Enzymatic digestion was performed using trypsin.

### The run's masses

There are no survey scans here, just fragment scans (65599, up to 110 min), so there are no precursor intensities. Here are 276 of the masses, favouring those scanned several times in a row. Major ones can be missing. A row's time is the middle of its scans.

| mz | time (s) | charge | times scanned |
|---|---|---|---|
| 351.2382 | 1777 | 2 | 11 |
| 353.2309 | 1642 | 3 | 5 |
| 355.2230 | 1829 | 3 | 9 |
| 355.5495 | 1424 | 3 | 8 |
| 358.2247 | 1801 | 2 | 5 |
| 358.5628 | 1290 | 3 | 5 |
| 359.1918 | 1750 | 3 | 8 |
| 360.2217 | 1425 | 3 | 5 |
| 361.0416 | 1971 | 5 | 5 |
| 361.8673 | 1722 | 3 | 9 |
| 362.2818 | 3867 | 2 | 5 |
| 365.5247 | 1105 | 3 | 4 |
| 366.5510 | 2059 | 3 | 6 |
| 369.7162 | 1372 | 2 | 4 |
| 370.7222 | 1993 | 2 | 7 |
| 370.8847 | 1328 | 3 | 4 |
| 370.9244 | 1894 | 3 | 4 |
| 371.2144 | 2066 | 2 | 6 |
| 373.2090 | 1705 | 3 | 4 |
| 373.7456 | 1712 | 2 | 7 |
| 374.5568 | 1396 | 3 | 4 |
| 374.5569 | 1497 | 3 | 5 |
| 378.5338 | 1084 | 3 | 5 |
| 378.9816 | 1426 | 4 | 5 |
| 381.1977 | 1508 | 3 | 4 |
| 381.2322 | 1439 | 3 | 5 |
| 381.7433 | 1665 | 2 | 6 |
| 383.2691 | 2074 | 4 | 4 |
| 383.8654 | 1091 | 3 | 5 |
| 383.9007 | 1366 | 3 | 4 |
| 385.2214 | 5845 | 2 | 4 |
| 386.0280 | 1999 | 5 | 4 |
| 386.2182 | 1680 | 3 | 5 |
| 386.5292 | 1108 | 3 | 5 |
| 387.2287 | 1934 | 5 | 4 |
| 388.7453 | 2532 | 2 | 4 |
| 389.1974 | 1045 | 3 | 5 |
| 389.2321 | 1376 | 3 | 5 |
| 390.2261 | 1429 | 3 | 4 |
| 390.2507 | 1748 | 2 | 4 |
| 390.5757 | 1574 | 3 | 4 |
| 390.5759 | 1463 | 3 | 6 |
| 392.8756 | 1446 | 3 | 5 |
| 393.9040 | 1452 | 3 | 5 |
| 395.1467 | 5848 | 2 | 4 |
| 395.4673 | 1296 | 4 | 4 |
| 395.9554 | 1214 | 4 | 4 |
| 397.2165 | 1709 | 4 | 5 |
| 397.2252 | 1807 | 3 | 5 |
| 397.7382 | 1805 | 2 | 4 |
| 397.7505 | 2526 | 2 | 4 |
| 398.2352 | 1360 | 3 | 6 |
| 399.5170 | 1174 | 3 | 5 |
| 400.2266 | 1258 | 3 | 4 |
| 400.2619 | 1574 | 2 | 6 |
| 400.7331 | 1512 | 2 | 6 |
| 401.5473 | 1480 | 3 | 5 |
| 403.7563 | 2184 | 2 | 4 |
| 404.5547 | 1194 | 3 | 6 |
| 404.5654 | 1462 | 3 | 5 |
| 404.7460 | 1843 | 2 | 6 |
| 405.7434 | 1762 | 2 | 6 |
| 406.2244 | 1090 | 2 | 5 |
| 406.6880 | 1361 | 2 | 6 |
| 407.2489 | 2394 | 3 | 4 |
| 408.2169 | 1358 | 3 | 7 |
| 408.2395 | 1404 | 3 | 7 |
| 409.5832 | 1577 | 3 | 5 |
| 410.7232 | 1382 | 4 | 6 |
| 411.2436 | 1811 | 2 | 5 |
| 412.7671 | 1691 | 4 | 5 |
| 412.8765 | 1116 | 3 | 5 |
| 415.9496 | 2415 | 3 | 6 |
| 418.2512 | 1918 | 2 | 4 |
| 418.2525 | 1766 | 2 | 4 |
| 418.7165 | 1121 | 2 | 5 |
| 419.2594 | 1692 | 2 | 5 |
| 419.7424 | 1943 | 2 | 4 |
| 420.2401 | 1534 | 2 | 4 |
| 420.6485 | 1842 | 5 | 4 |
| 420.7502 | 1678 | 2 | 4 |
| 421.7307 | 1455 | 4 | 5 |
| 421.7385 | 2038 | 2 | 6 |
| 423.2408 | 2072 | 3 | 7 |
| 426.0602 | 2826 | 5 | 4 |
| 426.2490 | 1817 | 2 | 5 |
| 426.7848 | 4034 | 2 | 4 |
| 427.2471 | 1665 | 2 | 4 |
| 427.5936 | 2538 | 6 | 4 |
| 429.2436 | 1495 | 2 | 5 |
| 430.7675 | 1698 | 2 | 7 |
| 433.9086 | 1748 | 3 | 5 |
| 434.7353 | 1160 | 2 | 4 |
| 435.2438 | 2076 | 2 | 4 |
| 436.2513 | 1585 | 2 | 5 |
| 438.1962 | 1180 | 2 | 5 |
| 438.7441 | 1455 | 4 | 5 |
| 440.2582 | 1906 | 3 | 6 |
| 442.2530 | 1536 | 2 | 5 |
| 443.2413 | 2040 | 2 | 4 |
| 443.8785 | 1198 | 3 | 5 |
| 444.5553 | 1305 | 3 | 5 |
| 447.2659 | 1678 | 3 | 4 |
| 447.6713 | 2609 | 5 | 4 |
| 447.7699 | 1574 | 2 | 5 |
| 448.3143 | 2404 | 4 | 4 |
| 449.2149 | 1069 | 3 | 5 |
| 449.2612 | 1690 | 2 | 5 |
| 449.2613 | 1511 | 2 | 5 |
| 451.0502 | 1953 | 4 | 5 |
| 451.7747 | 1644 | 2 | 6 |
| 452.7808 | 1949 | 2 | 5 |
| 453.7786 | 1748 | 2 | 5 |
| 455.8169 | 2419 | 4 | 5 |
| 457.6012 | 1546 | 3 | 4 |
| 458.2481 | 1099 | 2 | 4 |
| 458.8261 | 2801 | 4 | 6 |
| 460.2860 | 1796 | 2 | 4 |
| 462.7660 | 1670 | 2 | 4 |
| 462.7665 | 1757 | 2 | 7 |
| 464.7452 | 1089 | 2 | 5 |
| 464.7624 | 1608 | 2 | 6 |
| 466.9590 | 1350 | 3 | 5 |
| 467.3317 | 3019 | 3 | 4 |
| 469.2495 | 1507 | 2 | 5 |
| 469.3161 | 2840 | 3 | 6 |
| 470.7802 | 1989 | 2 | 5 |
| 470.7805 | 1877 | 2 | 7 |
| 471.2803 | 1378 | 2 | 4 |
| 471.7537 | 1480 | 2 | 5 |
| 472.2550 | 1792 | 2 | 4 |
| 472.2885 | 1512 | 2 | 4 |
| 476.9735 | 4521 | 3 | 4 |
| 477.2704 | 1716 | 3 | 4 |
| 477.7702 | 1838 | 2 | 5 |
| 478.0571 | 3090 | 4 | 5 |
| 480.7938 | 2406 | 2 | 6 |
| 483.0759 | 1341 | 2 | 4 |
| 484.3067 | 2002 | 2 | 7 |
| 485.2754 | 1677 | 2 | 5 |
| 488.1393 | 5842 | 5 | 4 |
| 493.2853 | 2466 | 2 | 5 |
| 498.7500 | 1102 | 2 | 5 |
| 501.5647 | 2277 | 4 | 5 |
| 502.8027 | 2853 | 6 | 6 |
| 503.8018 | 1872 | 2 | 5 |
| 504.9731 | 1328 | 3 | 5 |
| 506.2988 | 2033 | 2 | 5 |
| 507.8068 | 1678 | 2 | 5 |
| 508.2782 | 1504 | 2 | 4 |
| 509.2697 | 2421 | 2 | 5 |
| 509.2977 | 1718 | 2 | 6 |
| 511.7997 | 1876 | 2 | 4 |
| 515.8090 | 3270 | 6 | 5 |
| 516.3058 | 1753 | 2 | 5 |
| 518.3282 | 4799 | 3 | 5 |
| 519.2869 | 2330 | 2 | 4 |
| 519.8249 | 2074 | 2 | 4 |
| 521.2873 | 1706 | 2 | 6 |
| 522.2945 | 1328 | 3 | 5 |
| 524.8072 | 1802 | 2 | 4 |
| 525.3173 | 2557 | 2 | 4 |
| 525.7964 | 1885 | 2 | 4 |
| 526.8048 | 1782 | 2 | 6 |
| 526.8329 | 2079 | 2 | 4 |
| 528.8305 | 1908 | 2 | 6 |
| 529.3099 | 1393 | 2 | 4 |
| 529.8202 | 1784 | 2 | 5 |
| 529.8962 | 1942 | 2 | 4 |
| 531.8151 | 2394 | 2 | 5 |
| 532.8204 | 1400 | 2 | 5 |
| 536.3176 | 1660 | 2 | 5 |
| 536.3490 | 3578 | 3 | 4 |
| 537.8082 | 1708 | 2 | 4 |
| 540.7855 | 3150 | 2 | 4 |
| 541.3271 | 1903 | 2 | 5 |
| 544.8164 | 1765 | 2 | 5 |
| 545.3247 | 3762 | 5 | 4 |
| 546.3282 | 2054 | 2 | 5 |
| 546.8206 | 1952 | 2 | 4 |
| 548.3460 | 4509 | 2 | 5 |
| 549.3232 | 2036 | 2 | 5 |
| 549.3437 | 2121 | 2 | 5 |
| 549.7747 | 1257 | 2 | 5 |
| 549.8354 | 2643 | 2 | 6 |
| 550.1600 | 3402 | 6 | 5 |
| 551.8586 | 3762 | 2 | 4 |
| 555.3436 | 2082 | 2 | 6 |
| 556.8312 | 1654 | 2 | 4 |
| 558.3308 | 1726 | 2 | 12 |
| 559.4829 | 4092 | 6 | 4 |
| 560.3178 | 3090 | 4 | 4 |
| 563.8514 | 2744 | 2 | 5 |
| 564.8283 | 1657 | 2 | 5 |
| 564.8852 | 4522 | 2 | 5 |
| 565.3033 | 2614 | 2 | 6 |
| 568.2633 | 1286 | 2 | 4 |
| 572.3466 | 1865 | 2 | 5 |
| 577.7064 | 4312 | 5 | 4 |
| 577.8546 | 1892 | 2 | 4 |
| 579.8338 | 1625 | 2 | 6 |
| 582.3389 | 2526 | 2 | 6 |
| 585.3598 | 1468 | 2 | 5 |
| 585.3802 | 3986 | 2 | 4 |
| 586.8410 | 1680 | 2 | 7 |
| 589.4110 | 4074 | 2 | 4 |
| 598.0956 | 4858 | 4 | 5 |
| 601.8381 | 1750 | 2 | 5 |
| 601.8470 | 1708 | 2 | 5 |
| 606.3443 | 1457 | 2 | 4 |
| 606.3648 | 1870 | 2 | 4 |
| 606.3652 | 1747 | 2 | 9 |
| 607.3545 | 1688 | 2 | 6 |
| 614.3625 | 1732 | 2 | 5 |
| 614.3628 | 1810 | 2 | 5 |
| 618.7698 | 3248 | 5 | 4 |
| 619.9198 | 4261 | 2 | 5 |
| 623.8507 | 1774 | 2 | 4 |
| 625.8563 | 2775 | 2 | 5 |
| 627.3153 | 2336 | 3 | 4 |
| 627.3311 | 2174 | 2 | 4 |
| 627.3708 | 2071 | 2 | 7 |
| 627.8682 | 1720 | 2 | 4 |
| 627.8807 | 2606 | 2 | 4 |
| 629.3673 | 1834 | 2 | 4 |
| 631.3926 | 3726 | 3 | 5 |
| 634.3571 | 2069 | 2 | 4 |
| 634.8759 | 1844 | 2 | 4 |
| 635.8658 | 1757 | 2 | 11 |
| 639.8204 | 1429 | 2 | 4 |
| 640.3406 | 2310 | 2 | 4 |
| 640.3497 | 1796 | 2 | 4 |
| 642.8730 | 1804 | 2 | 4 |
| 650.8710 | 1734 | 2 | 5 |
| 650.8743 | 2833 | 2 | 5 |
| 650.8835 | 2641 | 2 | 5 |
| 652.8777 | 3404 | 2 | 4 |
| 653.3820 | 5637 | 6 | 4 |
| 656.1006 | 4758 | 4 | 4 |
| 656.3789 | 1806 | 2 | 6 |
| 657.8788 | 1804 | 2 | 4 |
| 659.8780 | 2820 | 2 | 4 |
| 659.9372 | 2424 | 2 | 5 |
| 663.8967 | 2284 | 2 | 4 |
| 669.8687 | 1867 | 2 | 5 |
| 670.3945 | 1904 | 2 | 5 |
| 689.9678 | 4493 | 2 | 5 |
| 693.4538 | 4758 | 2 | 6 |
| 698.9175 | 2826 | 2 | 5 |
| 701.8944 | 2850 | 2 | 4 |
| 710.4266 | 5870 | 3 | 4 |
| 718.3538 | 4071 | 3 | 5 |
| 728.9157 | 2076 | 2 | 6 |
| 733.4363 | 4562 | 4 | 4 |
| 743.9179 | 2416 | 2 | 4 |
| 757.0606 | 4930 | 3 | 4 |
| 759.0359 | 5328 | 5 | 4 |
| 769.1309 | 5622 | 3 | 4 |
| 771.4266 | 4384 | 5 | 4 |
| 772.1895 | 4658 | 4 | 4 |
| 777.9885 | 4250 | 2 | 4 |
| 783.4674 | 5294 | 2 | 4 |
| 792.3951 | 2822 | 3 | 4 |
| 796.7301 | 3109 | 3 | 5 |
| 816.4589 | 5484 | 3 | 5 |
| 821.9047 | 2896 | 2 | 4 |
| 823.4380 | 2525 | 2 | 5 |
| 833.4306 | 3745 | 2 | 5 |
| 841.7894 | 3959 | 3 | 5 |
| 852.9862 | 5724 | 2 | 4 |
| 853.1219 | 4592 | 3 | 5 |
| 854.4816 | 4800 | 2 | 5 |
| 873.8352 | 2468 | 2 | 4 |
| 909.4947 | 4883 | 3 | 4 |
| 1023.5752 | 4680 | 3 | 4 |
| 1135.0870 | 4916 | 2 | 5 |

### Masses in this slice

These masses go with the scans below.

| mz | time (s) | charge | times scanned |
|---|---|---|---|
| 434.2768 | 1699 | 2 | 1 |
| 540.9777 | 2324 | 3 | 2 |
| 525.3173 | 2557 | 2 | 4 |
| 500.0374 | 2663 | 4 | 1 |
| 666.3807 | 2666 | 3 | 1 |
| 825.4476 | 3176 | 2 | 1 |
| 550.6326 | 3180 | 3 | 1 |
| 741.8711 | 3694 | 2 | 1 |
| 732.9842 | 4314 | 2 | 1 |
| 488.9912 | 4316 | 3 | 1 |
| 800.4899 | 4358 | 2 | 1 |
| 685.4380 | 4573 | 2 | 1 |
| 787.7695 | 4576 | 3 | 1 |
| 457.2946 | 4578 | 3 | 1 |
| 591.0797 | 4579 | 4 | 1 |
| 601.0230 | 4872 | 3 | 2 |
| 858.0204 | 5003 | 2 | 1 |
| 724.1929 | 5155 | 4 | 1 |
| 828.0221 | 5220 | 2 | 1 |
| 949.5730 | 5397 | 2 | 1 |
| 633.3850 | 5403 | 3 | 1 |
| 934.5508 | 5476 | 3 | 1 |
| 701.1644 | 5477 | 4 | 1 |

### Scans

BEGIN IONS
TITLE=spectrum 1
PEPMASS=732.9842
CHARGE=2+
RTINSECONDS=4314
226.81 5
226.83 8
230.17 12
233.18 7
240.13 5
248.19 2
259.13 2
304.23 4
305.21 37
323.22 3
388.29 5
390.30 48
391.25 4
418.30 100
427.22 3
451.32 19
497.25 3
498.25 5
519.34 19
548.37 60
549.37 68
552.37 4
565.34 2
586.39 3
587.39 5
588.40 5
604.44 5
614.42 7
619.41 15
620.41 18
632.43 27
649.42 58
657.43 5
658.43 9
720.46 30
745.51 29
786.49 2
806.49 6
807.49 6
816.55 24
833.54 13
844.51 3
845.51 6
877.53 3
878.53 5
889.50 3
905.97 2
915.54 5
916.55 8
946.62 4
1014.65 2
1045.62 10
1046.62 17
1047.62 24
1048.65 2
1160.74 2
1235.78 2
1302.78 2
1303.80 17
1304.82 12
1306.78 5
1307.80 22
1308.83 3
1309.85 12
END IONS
Ion assignments:
451.32 y1 +K[+304.2071]
552.37 y2 +T
649.42 y3 +P
720.46 y4 +A
833.54 y5 +I
946.62 y6 +I
418.30 b1 +[+304.2071]-I
519.34 b2 +T
632.43 b3 +I
745.51 b4 +I
816.55 b5 +A
1014.65 b7 +PT
614.42 b3-H2O
390.30 a1
604.44 a3
305.21 tag ion
Plausible peptides:
1. [+304.2071]-ITIIAPTK[+304.2071]: high

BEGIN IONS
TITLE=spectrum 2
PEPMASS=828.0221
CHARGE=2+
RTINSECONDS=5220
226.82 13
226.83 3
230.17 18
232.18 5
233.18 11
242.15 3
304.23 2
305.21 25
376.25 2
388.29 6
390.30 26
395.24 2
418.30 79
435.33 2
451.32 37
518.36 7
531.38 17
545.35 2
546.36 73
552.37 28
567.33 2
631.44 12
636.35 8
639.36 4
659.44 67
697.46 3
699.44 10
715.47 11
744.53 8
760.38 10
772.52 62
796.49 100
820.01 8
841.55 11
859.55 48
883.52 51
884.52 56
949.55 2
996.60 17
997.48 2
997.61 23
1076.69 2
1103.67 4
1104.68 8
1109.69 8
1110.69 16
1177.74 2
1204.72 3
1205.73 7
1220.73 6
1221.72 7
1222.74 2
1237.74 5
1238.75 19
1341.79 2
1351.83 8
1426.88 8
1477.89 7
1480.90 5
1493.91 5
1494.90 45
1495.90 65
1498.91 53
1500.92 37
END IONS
Ion assignments:
451.32 y1 +K[+304.2071]
552.37 y2 +T
699.44 y3 +F
796.49 y4 +P
883.52 y5 +S
996.60 y6 +L
1109.69 y7 +L
1237.74 y8 +Q
418.30 b1 +[+304.2071]-L
546.36 b2 +Q
659.44 b3 +L
772.52 b4 +L
859.55 b5 +S
1103.67 b7 +PF
1204.72 b8 +T
841.55 b5-H2O
390.30 a1
518.36 a2
631.44 a3
744.53 a4
242.15 int QL
305.21 tag ion
884.52 y5 iso1
Plausible peptides:
1. [+304.2071]-LQLLSPFTK[+304.2071]: high

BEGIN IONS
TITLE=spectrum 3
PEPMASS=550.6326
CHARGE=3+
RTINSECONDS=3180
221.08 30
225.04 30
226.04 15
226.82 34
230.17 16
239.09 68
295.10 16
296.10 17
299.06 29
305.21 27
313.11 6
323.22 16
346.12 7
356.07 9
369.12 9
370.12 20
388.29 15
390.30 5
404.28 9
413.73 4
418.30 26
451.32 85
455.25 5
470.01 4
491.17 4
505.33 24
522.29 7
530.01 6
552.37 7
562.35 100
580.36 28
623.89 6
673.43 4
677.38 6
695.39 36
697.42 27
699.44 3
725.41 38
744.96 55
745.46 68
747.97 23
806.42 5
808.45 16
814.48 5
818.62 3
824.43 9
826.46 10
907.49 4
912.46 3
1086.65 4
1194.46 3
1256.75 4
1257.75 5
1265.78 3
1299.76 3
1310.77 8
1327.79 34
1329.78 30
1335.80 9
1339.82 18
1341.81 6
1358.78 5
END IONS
Ion assignments:
451.32 y1 +K[+304.2071]
580.36 y2 +E
695.39 y3 +D
824.43 y4 +E
418.30 b1 +[+304.2071]-L
505.33 b2 +S
562.35 b3 +G
725.41 b4 +Y
826.46 b5 +T
677.38 y3-H2O
806.42 y4-H2O
808.45 b5-H2O
390.30 a1
697.42 a4
346.12 int TED
305.21 tag ion
Plausible peptides:
1. [+304.2071]-LSGYTEDEK[+304.2071]: high

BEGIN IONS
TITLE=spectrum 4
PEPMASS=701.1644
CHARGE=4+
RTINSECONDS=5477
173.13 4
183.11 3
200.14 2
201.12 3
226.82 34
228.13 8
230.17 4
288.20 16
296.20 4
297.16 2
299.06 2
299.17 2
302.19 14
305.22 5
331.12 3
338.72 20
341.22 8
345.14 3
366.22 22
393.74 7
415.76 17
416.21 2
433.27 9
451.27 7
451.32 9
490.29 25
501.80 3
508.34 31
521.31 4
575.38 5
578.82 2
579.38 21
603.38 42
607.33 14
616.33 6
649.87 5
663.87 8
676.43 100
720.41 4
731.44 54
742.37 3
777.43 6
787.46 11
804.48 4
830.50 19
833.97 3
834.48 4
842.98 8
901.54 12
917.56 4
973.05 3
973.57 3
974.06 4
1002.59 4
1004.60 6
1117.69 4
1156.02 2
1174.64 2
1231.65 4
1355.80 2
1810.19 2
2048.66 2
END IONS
Ion assignments:
451.32 y1 +K[+304.2071]
508.34 y2 +G
579.38 y3 +A
676.43 y4 +P
338.72 y4^2
804.48 y5 +Q
1004.60 y7 +SL
1117.69 y8 +L
433.27 b1 +[+304.2071]-Q
490.29 b2 +G
603.38 b3 +I
731.44 b4 +Q
830.50 b5 +V
901.54 b6 +A
1002.59 b7 +T
1174.64 b9 +GD
1231.65 b10 +G
787.46 y5-NH3
575.38 a3
173.13 int LS-CO
183.11 int LS-H2O
200.14 int QV-CO
201.12 int LS
228.13 int QV
297.16 int QPA
299.17 int GIQ
331.12 int TGDG
341.22 int IQV
345.14 int ATGD
305.22 tag ion
Plausible peptides:
1. [+304.2071]-QGIQVATGDGILNLLSLQPAGK[+304.2071]: high

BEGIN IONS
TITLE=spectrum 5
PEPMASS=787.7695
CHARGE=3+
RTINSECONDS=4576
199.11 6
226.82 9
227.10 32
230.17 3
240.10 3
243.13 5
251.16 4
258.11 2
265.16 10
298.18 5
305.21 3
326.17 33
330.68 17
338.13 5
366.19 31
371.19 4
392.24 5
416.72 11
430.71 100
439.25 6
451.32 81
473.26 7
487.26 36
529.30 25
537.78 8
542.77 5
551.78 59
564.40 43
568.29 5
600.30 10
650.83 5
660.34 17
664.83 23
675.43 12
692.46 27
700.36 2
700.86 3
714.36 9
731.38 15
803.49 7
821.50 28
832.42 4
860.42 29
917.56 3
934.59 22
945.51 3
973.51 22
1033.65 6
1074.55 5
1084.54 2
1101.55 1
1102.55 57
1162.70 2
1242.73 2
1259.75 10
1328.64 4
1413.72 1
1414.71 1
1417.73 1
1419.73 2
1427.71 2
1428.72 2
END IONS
Ion assignments:
451.32 y1 +K[+304.2071]
564.40 y2 +I
692.46 y3 +Q
821.50 y4 +E
934.59 y5 +L
1033.65 y6 +V
1162.70 y7 +E
1259.75 y8 +P
392.24 b1 +[+304.2071]-S
529.30 b2 +H
265.16 b2^2
660.34 b3 +M
330.68 b3^2
731.38 b4 +A
366.19 b4^2
860.42 b5 +E
430.71 b5^2
973.51 b6 +L
487.26 b6^2
1102.55 b7 +E
551.78 b7^2
600.30 b8^2 +P
1328.64 b9 +E
664.83 b9^2
1427.71 b10 +V
714.36 b10^2
675.43 y3-NH3
803.49 y4-H2O
917.56 y5-NH3
1242.73 y8-NH3
1084.54 b7-H2O
542.77 b7-H2O^2
832.42 a5
945.51 a6
1074.55 a7
199.11 int EP-CO
227.10 int EP
240.10 int EQ-H2O
243.13 int EL
258.11 int EQ
326.17 int PEV
371.19 int LEQ
439.25 int PEVL
568.29 int PEVLE
305.21 tag ion
1428.72 b10 iso1
Plausible peptides:
1. [+304.2071]-SHMAELEPEVLEQIK[+304.2071]: high

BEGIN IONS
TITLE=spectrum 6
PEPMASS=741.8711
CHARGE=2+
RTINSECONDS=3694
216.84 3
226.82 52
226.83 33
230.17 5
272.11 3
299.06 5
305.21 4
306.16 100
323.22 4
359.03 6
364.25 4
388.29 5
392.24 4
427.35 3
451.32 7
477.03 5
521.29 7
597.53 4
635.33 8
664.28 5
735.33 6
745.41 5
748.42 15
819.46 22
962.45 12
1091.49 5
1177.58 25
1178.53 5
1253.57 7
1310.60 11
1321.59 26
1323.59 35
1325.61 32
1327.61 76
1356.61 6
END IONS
Ion assignments:
306.16 y2 +MR
664.28 y5 +WGD
735.33 y6 +A
962.45 y9 +GGI
1091.49 y10 +E
392.24 b1 +[+304.2071]-S
521.29 b2 +E
635.33 b4 +GG
748.42 b5 +I
819.46 b6 +A
1177.58 b9 +WGD
364.25 a1
305.21 tag ion
Plausible peptides:
1. [+304.2071]-SEGGIAWGDMR: high

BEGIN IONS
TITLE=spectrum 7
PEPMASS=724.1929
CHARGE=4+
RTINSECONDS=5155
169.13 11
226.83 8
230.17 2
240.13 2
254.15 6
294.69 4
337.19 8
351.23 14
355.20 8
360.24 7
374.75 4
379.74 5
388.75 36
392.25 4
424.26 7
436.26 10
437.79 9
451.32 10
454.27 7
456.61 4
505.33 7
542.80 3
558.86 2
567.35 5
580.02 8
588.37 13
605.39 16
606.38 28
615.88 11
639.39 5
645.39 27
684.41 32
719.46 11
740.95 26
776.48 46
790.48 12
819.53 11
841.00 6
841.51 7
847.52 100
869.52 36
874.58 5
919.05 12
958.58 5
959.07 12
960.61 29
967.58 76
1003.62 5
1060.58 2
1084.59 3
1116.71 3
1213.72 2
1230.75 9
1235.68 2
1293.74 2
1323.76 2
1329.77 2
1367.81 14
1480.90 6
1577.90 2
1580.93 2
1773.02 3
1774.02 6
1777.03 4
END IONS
Ion assignments:
451.32 y1 +K[+304.2071]
605.39 y3 +PG
874.58 y5 +LR
437.79 y5^2
1003.62 y6 +E
1116.71 y7 +I
558.86 y7^2
1230.75 y8 +N
615.88 y8^2
1367.81 y9 +H
684.41 y9^2
456.61 y9^3
1480.90 y10 +I
740.95 y10^2
790.48 y11^2 +V
841.00 y12^2 +T
869.52 y13^2 +G
580.02 y13^3
919.05 y14^2 +V
967.58 y15^2 +P
645.39 y15^3
392.25 b1 +[+304.2071]-S
505.33 b2 +L
606.38 b3 +T
719.46 b4 +L
776.48 b5 +G
847.52 b6 +A
960.61 b7 +I
294.69 y3-NH3^2
1213.72 y8-NH3
958.58 y15-H2O^2
959.07 y15-NH3^2
588.37 b3-H2O
819.53 a6
254.15 int PVG
355.20 int PVGT
424.26 int LRPG
454.27 int PVGTV
567.35 int PVGTVI
841.51 y12^2 iso1
Plausible peptides:
1. [+304.2071]-SLTLGAIPVGTVIHNIELRPGK[+304.2071]: high

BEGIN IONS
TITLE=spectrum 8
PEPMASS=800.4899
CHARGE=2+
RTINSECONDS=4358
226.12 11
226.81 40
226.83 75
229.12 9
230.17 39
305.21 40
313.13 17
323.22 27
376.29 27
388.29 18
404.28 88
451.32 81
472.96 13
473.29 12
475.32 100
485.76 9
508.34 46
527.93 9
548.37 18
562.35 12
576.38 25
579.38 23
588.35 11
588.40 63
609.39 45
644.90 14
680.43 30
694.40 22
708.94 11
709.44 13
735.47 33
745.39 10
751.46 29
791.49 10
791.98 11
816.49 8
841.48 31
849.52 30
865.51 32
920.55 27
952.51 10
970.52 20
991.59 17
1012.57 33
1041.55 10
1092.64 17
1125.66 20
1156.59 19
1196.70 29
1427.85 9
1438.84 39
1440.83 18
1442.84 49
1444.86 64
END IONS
Ion assignments:
451.32 y1 +K[+304.2071]
508.34 y2 +G
609.39 y3 +T
680.43 y4 +A
751.46 y5 +A
865.51 y6 +N
1012.57 y7 +F
1125.66 y8 +I
1196.70 y9 +A
404.28 b1 +[+304.2071]-V
475.32 b2 +A
588.40 b3 +I
735.47 b4 +F
849.52 b5 +N
920.55 b6 +A
991.59 b7 +A
1092.64 b8 +T
376.29 a1
791.49 prec-H2O^2
791.98 prec-NH3^2
305.21 tag ion
Plausible peptides:
1. [+304.2071]-VAIFNAATGK[+304.2071]: high

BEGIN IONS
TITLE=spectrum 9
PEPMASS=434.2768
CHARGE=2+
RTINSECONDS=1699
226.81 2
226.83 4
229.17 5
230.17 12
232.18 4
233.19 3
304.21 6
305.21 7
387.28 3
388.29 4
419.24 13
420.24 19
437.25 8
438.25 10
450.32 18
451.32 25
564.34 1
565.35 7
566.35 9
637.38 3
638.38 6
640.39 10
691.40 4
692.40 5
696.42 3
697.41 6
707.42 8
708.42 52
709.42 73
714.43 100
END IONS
Ion assignments: nothing assigned
Plausible peptides: unassigned

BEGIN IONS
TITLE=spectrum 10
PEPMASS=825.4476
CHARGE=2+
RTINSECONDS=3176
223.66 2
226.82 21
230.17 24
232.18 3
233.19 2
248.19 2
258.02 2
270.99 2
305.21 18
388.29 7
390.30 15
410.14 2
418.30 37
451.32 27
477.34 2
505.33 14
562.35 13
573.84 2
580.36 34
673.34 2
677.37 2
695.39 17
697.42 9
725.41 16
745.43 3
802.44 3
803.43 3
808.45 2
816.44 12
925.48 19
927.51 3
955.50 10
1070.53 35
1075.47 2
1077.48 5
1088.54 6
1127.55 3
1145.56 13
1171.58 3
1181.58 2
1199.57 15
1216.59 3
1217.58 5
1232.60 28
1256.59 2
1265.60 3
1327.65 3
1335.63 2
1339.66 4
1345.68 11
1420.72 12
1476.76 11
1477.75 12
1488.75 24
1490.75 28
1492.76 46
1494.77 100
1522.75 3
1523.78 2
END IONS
Same neutral mass as scan 3, in a different charge state and at about the same time. Shared peaks include that scan's b1, b2, b3, b4, y1, y2 and y3.
Ion assignments:
451.32 y1 +K[+304.2071]
580.36 y2 +E
695.39 y3 +D
925.48 y5 +TE
1088.54 y6 +Y
1145.56 y7 +G
1232.60 y8 +S
418.30 b1 +[+304.2071]-L
505.33 b2 +S
562.35 b3 +G
725.41 b4 +Y
955.50 b6 +TE
1070.53 b7 +D
1199.57 b8 +E
677.37 y3-H2O
1127.55 y7-H2O
808.45 b5-H2O
390.30 a1
477.34 a2
697.42 a4
927.51 a6
1171.58 a8
816.44 prec-H2O^2
305.21 tag ion
Plausible peptides:
1. [+304.2071]-LSGYTEDEK[+304.2071]: high

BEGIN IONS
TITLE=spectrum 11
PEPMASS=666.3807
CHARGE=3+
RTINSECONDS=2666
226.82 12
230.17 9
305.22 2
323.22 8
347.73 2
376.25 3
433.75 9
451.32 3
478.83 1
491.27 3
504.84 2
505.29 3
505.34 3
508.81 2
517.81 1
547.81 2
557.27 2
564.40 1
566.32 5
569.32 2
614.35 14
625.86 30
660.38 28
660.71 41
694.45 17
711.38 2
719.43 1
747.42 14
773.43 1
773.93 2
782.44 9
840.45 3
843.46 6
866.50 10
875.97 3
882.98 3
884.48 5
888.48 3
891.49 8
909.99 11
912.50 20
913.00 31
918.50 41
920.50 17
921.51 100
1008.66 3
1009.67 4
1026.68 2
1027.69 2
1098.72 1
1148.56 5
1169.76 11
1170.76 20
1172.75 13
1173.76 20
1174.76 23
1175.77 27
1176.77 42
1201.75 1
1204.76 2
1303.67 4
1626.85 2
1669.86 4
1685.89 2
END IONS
Ion assignments:
694.45 y3 +K[+304.2071]SR
347.73 y3^2
866.50 y5 +GD
433.75 y5^2
491.27 y6^2 +D
569.32 y7^2 +R
625.86 y8^2 +L
782.44 y11^2 +ALE
505.29 b2 +[+304.2071]-EA
747.42 b4 +LE
508.81 b6^2 +LR
566.32 b7^2 +D
1303.67 b9 +GD
773.43 y11-H2O^2
773.93 y11-NH3^2
719.43 a4
660.38 prec-H2O^3
660.71 prec-NH3^3
305.22 tag ion
Plausible peptides:
1. [+304.2071]-EALELRDGDK[+304.2071]SR: high

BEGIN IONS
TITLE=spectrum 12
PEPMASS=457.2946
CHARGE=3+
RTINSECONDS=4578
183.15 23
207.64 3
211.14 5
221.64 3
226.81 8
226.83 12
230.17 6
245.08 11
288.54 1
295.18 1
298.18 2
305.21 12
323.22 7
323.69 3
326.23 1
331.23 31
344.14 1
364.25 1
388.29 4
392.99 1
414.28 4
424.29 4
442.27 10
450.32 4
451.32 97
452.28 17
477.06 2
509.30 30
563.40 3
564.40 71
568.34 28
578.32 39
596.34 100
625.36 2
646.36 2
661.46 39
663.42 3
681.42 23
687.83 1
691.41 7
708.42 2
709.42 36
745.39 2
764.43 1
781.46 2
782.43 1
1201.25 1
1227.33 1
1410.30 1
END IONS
Ion assignments:
451.32 y1 +K[+304.2071]
564.40 y2 +L
661.46 y3 +P
331.23 y3^2
452.28 b1 +[+304.2071]-F
509.30 b2 +G
596.34 b3 +S
709.42 b4 +L
578.32 b3-H2O
691.41 b4-H2O
424.29 a1
568.34 a3
681.42 a4
183.15 int LP-CO
211.14 int LP
305.21 tag ion
Plausible peptides:
1. [+304.2071]-FGSLPLK[+304.2071]: high

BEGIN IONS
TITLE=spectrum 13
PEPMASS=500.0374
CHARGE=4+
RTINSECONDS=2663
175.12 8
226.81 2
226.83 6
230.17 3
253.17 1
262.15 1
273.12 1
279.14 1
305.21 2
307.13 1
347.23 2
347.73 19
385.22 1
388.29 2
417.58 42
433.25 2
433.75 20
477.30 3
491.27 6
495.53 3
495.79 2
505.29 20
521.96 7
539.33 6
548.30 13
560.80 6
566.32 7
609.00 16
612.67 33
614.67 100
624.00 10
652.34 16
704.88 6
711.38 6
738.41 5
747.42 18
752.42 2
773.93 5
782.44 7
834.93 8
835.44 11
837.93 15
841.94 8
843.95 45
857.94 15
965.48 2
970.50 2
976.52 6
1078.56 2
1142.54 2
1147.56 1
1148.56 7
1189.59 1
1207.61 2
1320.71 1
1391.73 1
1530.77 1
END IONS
The same neutral mass as scan 11, at another charge and at about the same time. Recurring here: scan 11's b2, b4, b7^2, y3^2, y5^2, y6^2 and y11^2.
Ion assignments:
175.12 y1 +R
262.15 y2 +S
347.73 y3^2 +K[+304.2071]
433.75 y5^2 +GD
491.27 y6^2 +D
417.58 y8^3 +LR
782.44 y11^2 +ALE
521.96 y11^3
505.29 b2 +[+304.2071]-EA
747.42 b4 +LE
566.32 b7^2 +LRD
652.34 b9^2 +GD
560.80 y7-NH3^2
738.41 y10-NH3^2
773.93 y11-NH3^2
477.30 a2
495.53 prec-H2O^4
385.22 int LRD
305.21 tag ion
495.79 prec-H2O^4 iso1
Plausible peptides:
1. [+304.2071]-EALELRDGDK[+304.2071]SR: high

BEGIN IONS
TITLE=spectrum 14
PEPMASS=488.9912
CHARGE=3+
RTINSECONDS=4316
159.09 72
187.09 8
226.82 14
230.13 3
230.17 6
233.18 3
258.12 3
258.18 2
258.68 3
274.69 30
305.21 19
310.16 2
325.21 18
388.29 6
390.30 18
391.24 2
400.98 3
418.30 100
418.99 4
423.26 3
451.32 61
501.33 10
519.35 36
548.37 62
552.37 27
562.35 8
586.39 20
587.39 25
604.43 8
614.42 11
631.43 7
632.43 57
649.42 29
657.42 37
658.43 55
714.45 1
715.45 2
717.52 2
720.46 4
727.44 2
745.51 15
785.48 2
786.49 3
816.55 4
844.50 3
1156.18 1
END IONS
Same neutral mass as scan 1, at another charge and at about the same time. The peaks in common include scan 1's b2, b3, b4, b5, y1, y2, y3 and y4.
Ion assignments:
451.32 y1 +K[+304.2071]
552.37 y2 +T
649.42 y3 +P
325.21 y3^2
720.46 y4 +A
418.30 b1 +[+304.2071]-I
519.35 b2 +T
632.43 b3 +I
745.51 b4 +I
816.55 b5 +A
501.33 b2-H2O
614.42 b3-H2O
390.30 a1
604.43 a3
717.52 a4
305.21 tag ion
Plausible peptides:
1. [+304.2071]-ITIIAPTK[+304.2071]: high

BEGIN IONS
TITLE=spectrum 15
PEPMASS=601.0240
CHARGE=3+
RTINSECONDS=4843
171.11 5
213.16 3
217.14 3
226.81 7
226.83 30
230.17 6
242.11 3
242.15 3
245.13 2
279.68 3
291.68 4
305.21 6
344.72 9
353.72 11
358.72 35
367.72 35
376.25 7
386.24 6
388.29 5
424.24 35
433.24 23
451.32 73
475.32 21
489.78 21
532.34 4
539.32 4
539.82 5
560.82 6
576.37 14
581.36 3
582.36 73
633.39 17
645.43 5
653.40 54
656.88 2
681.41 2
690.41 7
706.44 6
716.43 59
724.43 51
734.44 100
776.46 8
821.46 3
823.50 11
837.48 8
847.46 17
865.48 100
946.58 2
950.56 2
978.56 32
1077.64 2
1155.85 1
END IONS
Ion assignments:
451.32 y1 +K[+304.2071]
582.36 y2 +M
291.68 y2^2
653.40 y3 +A
724.43 y4 +A
823.50 y5 +V
376.25 b1 +[+304.2071]-A
475.32 b2 +V
576.37 b3 +T
633.39 b4 +G
734.44 b5 +T
865.48 b6 +M
978.56 b7 +L
1077.64 b8 +V
716.43 b5-H2O
847.46 b6-H2O
706.44 a5
837.48 a6
950.56 a7
171.11 int VA
213.16 int LV
217.14 int ML-CO
242.15 int VAA
245.13 int ML
305.21 tag ion
Plausible peptides:
1. [+304.2071]-AVTGTMLVAAMK[+304.2071]: high

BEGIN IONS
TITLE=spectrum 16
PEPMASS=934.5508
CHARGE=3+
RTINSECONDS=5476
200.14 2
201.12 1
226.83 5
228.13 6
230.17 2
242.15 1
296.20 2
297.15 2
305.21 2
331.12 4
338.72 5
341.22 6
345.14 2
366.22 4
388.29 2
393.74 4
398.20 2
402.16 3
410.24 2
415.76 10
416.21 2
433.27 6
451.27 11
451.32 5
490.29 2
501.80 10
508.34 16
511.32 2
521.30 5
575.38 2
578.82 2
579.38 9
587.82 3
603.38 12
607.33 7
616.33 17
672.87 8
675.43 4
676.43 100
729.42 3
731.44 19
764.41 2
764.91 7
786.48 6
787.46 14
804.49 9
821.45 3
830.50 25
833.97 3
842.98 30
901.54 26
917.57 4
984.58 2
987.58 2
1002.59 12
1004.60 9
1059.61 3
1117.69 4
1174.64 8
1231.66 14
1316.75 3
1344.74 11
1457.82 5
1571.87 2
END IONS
Same neutral mass as scan 4, at another charge and at about the same time. Shared peaks include scan 4's y1, y2, y3, y4, y4^2, y5, y7 and y8.
Ion assignments:
451.32 y1 +K[+304.2071]
508.34 y2 +G
579.38 y3 +A
676.43 y4 +P
338.72 y4^2
804.49 y5 +Q
917.57 y6 +L
1004.60 y7 +S
1117.69 y8 +L
433.27 b1 +[+304.2071]-Q
490.29 b2 +G
603.38 b3 +I
731.44 b4 +Q
830.50 b5 +V
901.54 b6 +A
1002.59 b7 +T
1059.61 b8 +G
1174.64 b9 +D
1231.66 b10 +G
1344.74 b11 +I
1457.82 b12 +L
1571.87 b13 +N
787.46 y5-NH3
987.58 y7-NH3
984.58 b7-H2O
575.38 a3
1316.75 a11
200.14 int QV-CO
201.12 int LS
228.13 int QV
242.15 int IQ
297.15 int QPA
331.12 int TGDG
341.22 int IQV
345.14 int ATGD
410.24 int LQPA
305.21 tag ion
Plausible peptides:
1. [+304.2071]-QGIQVATGDGILNLLSLQPAGK[+304.2071]: high

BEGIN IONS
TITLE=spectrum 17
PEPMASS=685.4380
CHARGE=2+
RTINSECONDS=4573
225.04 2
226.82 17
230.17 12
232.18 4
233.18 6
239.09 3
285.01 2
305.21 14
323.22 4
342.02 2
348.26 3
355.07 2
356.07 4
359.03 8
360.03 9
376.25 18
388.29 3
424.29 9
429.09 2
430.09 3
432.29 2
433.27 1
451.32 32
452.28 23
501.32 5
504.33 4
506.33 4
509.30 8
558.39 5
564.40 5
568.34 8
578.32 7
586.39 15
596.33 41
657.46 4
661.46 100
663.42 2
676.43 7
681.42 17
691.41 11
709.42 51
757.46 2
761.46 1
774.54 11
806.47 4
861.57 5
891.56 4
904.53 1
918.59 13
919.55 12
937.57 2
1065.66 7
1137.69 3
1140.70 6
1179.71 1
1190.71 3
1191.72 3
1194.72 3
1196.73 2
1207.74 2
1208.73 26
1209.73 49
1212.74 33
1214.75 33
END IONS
The same neutral mass as scan 12, at another charge and at about the same time. The peaks in common include that scan's b1, b2, b3, b4, y1, y2 and y3.
Ion assignments:
451.32 y1 +K[+304.2071]
564.40 y2 +L
661.46 y3 +P
774.54 y4 +L
861.57 y5 +S
918.59 y6 +G
452.28 b1 +[+304.2071]-F
509.30 b2 +G
596.33 b3 +S
709.42 b4 +L
806.47 b5 +P
919.55 b6 +L
578.32 b3-H2O
691.41 b4-H2O
424.29 a1
568.34 a3
681.42 a4
891.56 a6
676.43 prec-H2O^2
305.21 tag ion
Plausible peptides:
1. [+304.2071]-FGSLPLK[+304.2071]: high

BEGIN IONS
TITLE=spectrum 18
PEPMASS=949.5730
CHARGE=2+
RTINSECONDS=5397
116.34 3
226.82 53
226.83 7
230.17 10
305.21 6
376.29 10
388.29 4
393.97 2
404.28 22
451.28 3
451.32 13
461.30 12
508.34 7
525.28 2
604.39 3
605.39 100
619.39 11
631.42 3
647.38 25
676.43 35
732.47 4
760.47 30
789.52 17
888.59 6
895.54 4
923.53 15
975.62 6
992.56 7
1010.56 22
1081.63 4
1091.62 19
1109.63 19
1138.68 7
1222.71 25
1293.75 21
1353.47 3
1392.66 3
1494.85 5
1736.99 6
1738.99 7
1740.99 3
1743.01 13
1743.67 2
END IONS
Ion assignments:
451.32 y1 +K[+304.2071]
508.34 y2 +G
605.39 y3 +P
676.43 y4 +A
789.52 y5 +I
888.59 y6 +V
975.62 y7 +S
1138.68 y8 +Y
1494.85 y11 +GWL
404.28 b1 +[+304.2071]-V
461.30 b2 +G
647.38 b3 +W
760.47 b4 +L
923.53 b5 +Y
1010.56 b6 +S
1109.63 b7 +V
1222.71 b8 +I
1293.75 b9 +A
992.56 b6-H2O
1091.62 b7-H2O
376.29 a1
619.39 a3
732.47 a4
895.54 a5
1081.63 a7
305.21 tag ion
Plausible peptides:
1. [+304.2071]-VGWLYSVIAPGK[+304.2071]: high

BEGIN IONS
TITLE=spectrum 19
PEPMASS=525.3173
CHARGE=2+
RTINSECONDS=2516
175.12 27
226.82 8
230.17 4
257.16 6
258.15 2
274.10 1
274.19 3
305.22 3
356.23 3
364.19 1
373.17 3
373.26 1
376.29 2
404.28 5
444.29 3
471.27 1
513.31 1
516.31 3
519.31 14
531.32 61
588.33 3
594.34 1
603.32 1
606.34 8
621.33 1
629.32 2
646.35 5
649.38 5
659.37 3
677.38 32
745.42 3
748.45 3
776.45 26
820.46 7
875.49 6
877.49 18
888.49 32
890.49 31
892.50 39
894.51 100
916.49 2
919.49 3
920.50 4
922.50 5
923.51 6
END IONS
Ion assignments:
175.12 y1 +R
274.19 y2 +V
373.26 y3 +V
444.29 y4 +A
531.32 y5 +S
646.35 y6 +D
404.28 b1 +[+304.2071]-V
519.31 b2 +D
606.34 b3 +S
677.38 b4 +A
776.45 b5 +V
257.16 y2-NH3
356.23 y3-NH3
513.31 y5-H2O
629.32 y6-NH3
588.33 b3-H2O
659.37 b4-H2O
376.29 a1
649.38 a4
748.45 a5
516.31 prec-H2O^2
258.15 int SAV
274.10 int DSA
373.17 int DSAV
305.22 tag ion
Plausible peptides:
1. [+304.2071]-VDSAVVR: high

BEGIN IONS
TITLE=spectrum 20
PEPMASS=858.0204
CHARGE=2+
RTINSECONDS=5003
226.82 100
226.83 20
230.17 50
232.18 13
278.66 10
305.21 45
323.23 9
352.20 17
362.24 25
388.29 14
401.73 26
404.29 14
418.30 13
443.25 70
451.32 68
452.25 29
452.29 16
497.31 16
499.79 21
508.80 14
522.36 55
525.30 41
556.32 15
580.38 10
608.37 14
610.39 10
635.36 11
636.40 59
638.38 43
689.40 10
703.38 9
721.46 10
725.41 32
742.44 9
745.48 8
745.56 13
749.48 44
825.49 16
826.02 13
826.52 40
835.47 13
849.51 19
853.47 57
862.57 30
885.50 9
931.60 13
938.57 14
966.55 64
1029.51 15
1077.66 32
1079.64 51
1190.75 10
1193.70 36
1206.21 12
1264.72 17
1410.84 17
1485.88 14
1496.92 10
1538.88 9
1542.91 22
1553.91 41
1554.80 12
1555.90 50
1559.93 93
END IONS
Ion assignments:
451.32 y1 +K[+304.2071]
522.36 y2 +A
636.40 y3 +N
749.48 y4 +L
862.57 y5 +L
1077.66 y7 +SQ
1190.75 y8 +L
362.24 b1 +[+304.2071]-G
525.30 b2 +Y
638.38 b3 +L
725.41 b4 +S
853.47 b5 +Q
966.55 b6 +L
1079.64 b7 +L
1193.70 b8 +N
1264.72 b9 +A
835.47 b5-H2O
497.31 a2
610.39 a3
849.51 prec-NH3^2
305.21 tag ion
Plausible peptides:
1. [+304.2071]-GYLSQLLNAK[+304.2071]: high

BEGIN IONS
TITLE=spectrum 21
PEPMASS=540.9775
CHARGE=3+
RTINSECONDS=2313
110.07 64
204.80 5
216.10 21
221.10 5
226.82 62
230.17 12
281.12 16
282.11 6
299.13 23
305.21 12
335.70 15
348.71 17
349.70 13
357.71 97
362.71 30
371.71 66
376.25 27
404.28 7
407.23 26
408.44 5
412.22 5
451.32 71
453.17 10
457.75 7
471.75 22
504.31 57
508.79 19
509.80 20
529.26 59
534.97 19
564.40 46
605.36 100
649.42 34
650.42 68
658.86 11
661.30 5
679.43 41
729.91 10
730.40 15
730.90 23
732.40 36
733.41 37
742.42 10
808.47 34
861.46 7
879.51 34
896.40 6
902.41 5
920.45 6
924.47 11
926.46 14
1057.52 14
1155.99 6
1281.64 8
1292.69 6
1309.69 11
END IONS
Ion assignments:
451.32 y1 +K[+304.2071]
564.40 y2 +L
679.43 y3 +D
808.47 y4 +E
879.51 y5 +A
508.79 y6^2 +H
376.25 b1 +[+304.2071]-A
504.31 b2 +Q
605.36 b3 +T
742.42 b4 +H
371.71 b4^2
407.23 b5^2 +A
471.75 b6^2 +E
1057.52 b7 +D
529.26 b7^2
362.71 b4-H2O^2
534.97 prec-H2O^3
453.17 int HAED
110.07 imm H
305.21 tag ion
Plausible peptides:
1. [+304.2071]-AQTHAEDLK[+304.2071]: high

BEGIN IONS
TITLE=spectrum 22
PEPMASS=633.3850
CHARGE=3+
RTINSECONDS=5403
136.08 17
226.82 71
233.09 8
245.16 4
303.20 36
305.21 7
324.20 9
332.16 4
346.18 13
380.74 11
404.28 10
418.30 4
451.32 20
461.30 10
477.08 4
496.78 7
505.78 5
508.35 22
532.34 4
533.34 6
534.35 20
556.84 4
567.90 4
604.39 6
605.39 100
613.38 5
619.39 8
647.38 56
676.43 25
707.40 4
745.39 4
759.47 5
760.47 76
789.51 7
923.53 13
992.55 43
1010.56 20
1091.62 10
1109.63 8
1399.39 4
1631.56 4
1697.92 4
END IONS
Same neutral mass as scan 18, at another charge and at about the same time. Shared peaks include that scan's b4, b5, b6, b7, y1, y3, y4 and y5.
Ion assignments:
451.32 y1 +K[+304.2071]
605.39 y3 +PG
303.20 y3^2
676.43 y4 +A
789.51 y5 +I
404.28 b1 +[+304.2071]-V
461.30 b2 +G
647.38 b3 +W
760.47 b4 +L
923.53 b5 +Y
1010.56 b6 +S
1109.63 b7 +V
992.55 b6-H2O
1091.62 b7-H2O
619.39 a3
136.08 imm Y
305.21 tag ion
Plausible peptides:
1. [+304.2071]-VGWLYSVIAPGK[+304.2071]: high

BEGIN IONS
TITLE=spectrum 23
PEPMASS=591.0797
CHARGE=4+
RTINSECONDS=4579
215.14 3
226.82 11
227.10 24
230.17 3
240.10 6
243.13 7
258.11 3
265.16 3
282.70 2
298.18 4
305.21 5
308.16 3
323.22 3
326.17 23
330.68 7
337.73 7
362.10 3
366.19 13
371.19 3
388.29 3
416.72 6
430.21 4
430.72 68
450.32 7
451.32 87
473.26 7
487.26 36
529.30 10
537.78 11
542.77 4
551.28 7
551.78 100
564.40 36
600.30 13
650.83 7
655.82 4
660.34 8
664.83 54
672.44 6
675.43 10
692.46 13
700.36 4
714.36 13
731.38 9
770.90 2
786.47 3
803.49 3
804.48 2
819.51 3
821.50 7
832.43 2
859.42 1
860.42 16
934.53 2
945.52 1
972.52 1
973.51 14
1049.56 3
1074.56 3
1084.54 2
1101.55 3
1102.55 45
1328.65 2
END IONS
The same neutral mass as scan 5, in a different charge state and at about the same time. Shared peaks include scan 5's b8^2, b9, b9^2, b10^2, y1, y2, y3 and y4.
Ion assignments:
451.32 y1 +K[+304.2071]
564.40 y2 +I
282.70 y2^2
692.46 y3 +Q
821.50 y4 +E
529.30 b2 +[+304.2071]-SH
265.16 b2^2
660.34 b3 +M
330.68 b3^2
731.38 b4 +A
366.19 b4^2
860.42 b5 +E
430.72 b5^2
973.51 b6 +L
487.26 b6^2
1102.55 b7 +E
551.78 b7^2
600.30 b8^2 +P
1328.65 b9 +E
664.83 b9^2
714.36 b10^2 +V
770.90 b11^2 +L
675.43 y3-NH3
803.49 y4-H2O
804.48 y4-NH3
1084.54 b7-H2O
542.77 b7-H2O^2
655.82 b9-H2O^2
832.43 a5
945.52 a6
1074.56 a7
215.14 int EL-CO
227.10 int EP
240.10 int EQ-H2O
243.13 int EL
258.11 int EQ
308.16 int PEV-H2O
326.17 int PEV
371.19 int LEQ
305.21 tag ion
Plausible peptides:
1. [+304.2071]-SHMAELEPEVLEQIK[+304.2071]: high

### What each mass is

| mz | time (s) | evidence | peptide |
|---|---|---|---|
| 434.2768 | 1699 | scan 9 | unassigned |
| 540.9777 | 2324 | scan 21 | [+304.2071]-AQTHAEDLK[+304.2071] |
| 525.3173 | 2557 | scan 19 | [+304.2071]-VDSAVVR |
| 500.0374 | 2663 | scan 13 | [+304.2071]-EALELRDGDK[+304.2071]SR |
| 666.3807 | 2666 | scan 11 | [+304.2071]-EALELRDGDK[+304.2071]SR |
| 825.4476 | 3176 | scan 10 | [+304.2071]-LSGYTEDEK[+304.2071] |
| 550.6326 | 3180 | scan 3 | [+304.2071]-LSGYTEDEK[+304.2071] |
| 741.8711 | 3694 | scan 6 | [+304.2071]-SEGGIAWGDMR |
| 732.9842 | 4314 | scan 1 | [+304.2071]-ITIIAPTK[+304.2071] |
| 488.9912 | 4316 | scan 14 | [+304.2071]-ITIIAPTK[+304.2071] |
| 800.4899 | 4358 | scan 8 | [+304.2071]-VAIFNAATGK[+304.2071] |
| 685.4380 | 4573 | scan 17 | [+304.2071]-FGSLPLK[+304.2071] |
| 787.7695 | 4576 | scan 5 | [+304.2071]-SHMAELEPEVLEQIK[+304.2071] |
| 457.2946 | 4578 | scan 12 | [+304.2071]-FGSLPLK[+304.2071] |
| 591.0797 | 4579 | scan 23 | [+304.2071]-SHMAELEPEVLEQIK[+304.2071] |
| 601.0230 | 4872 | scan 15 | [+304.2071]-AVTGTMLVAAMK[+304.2071] |
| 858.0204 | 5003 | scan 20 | [+304.2071]-GYLSQLLNAK[+304.2071] |
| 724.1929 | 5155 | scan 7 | [+304.2071]-SLTLGAIPVGTVIHNIELRPGK[+304.2071] |
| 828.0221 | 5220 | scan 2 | [+304.2071]-LQLLSPFTK[+304.2071] |
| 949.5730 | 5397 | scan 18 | [+304.2071]-VGWLYSVIAPGK[+304.2071] |
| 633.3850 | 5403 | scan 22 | [+304.2071]-VGWLYSVIAPGK[+304.2071] |
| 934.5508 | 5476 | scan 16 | [+304.2071]-QGIQVATGDGILNLLSLQPAGK[+304.2071] |
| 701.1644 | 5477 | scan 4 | [+304.2071]-QGIQVATGDGILNLLSLQPAGK[+304.2071] |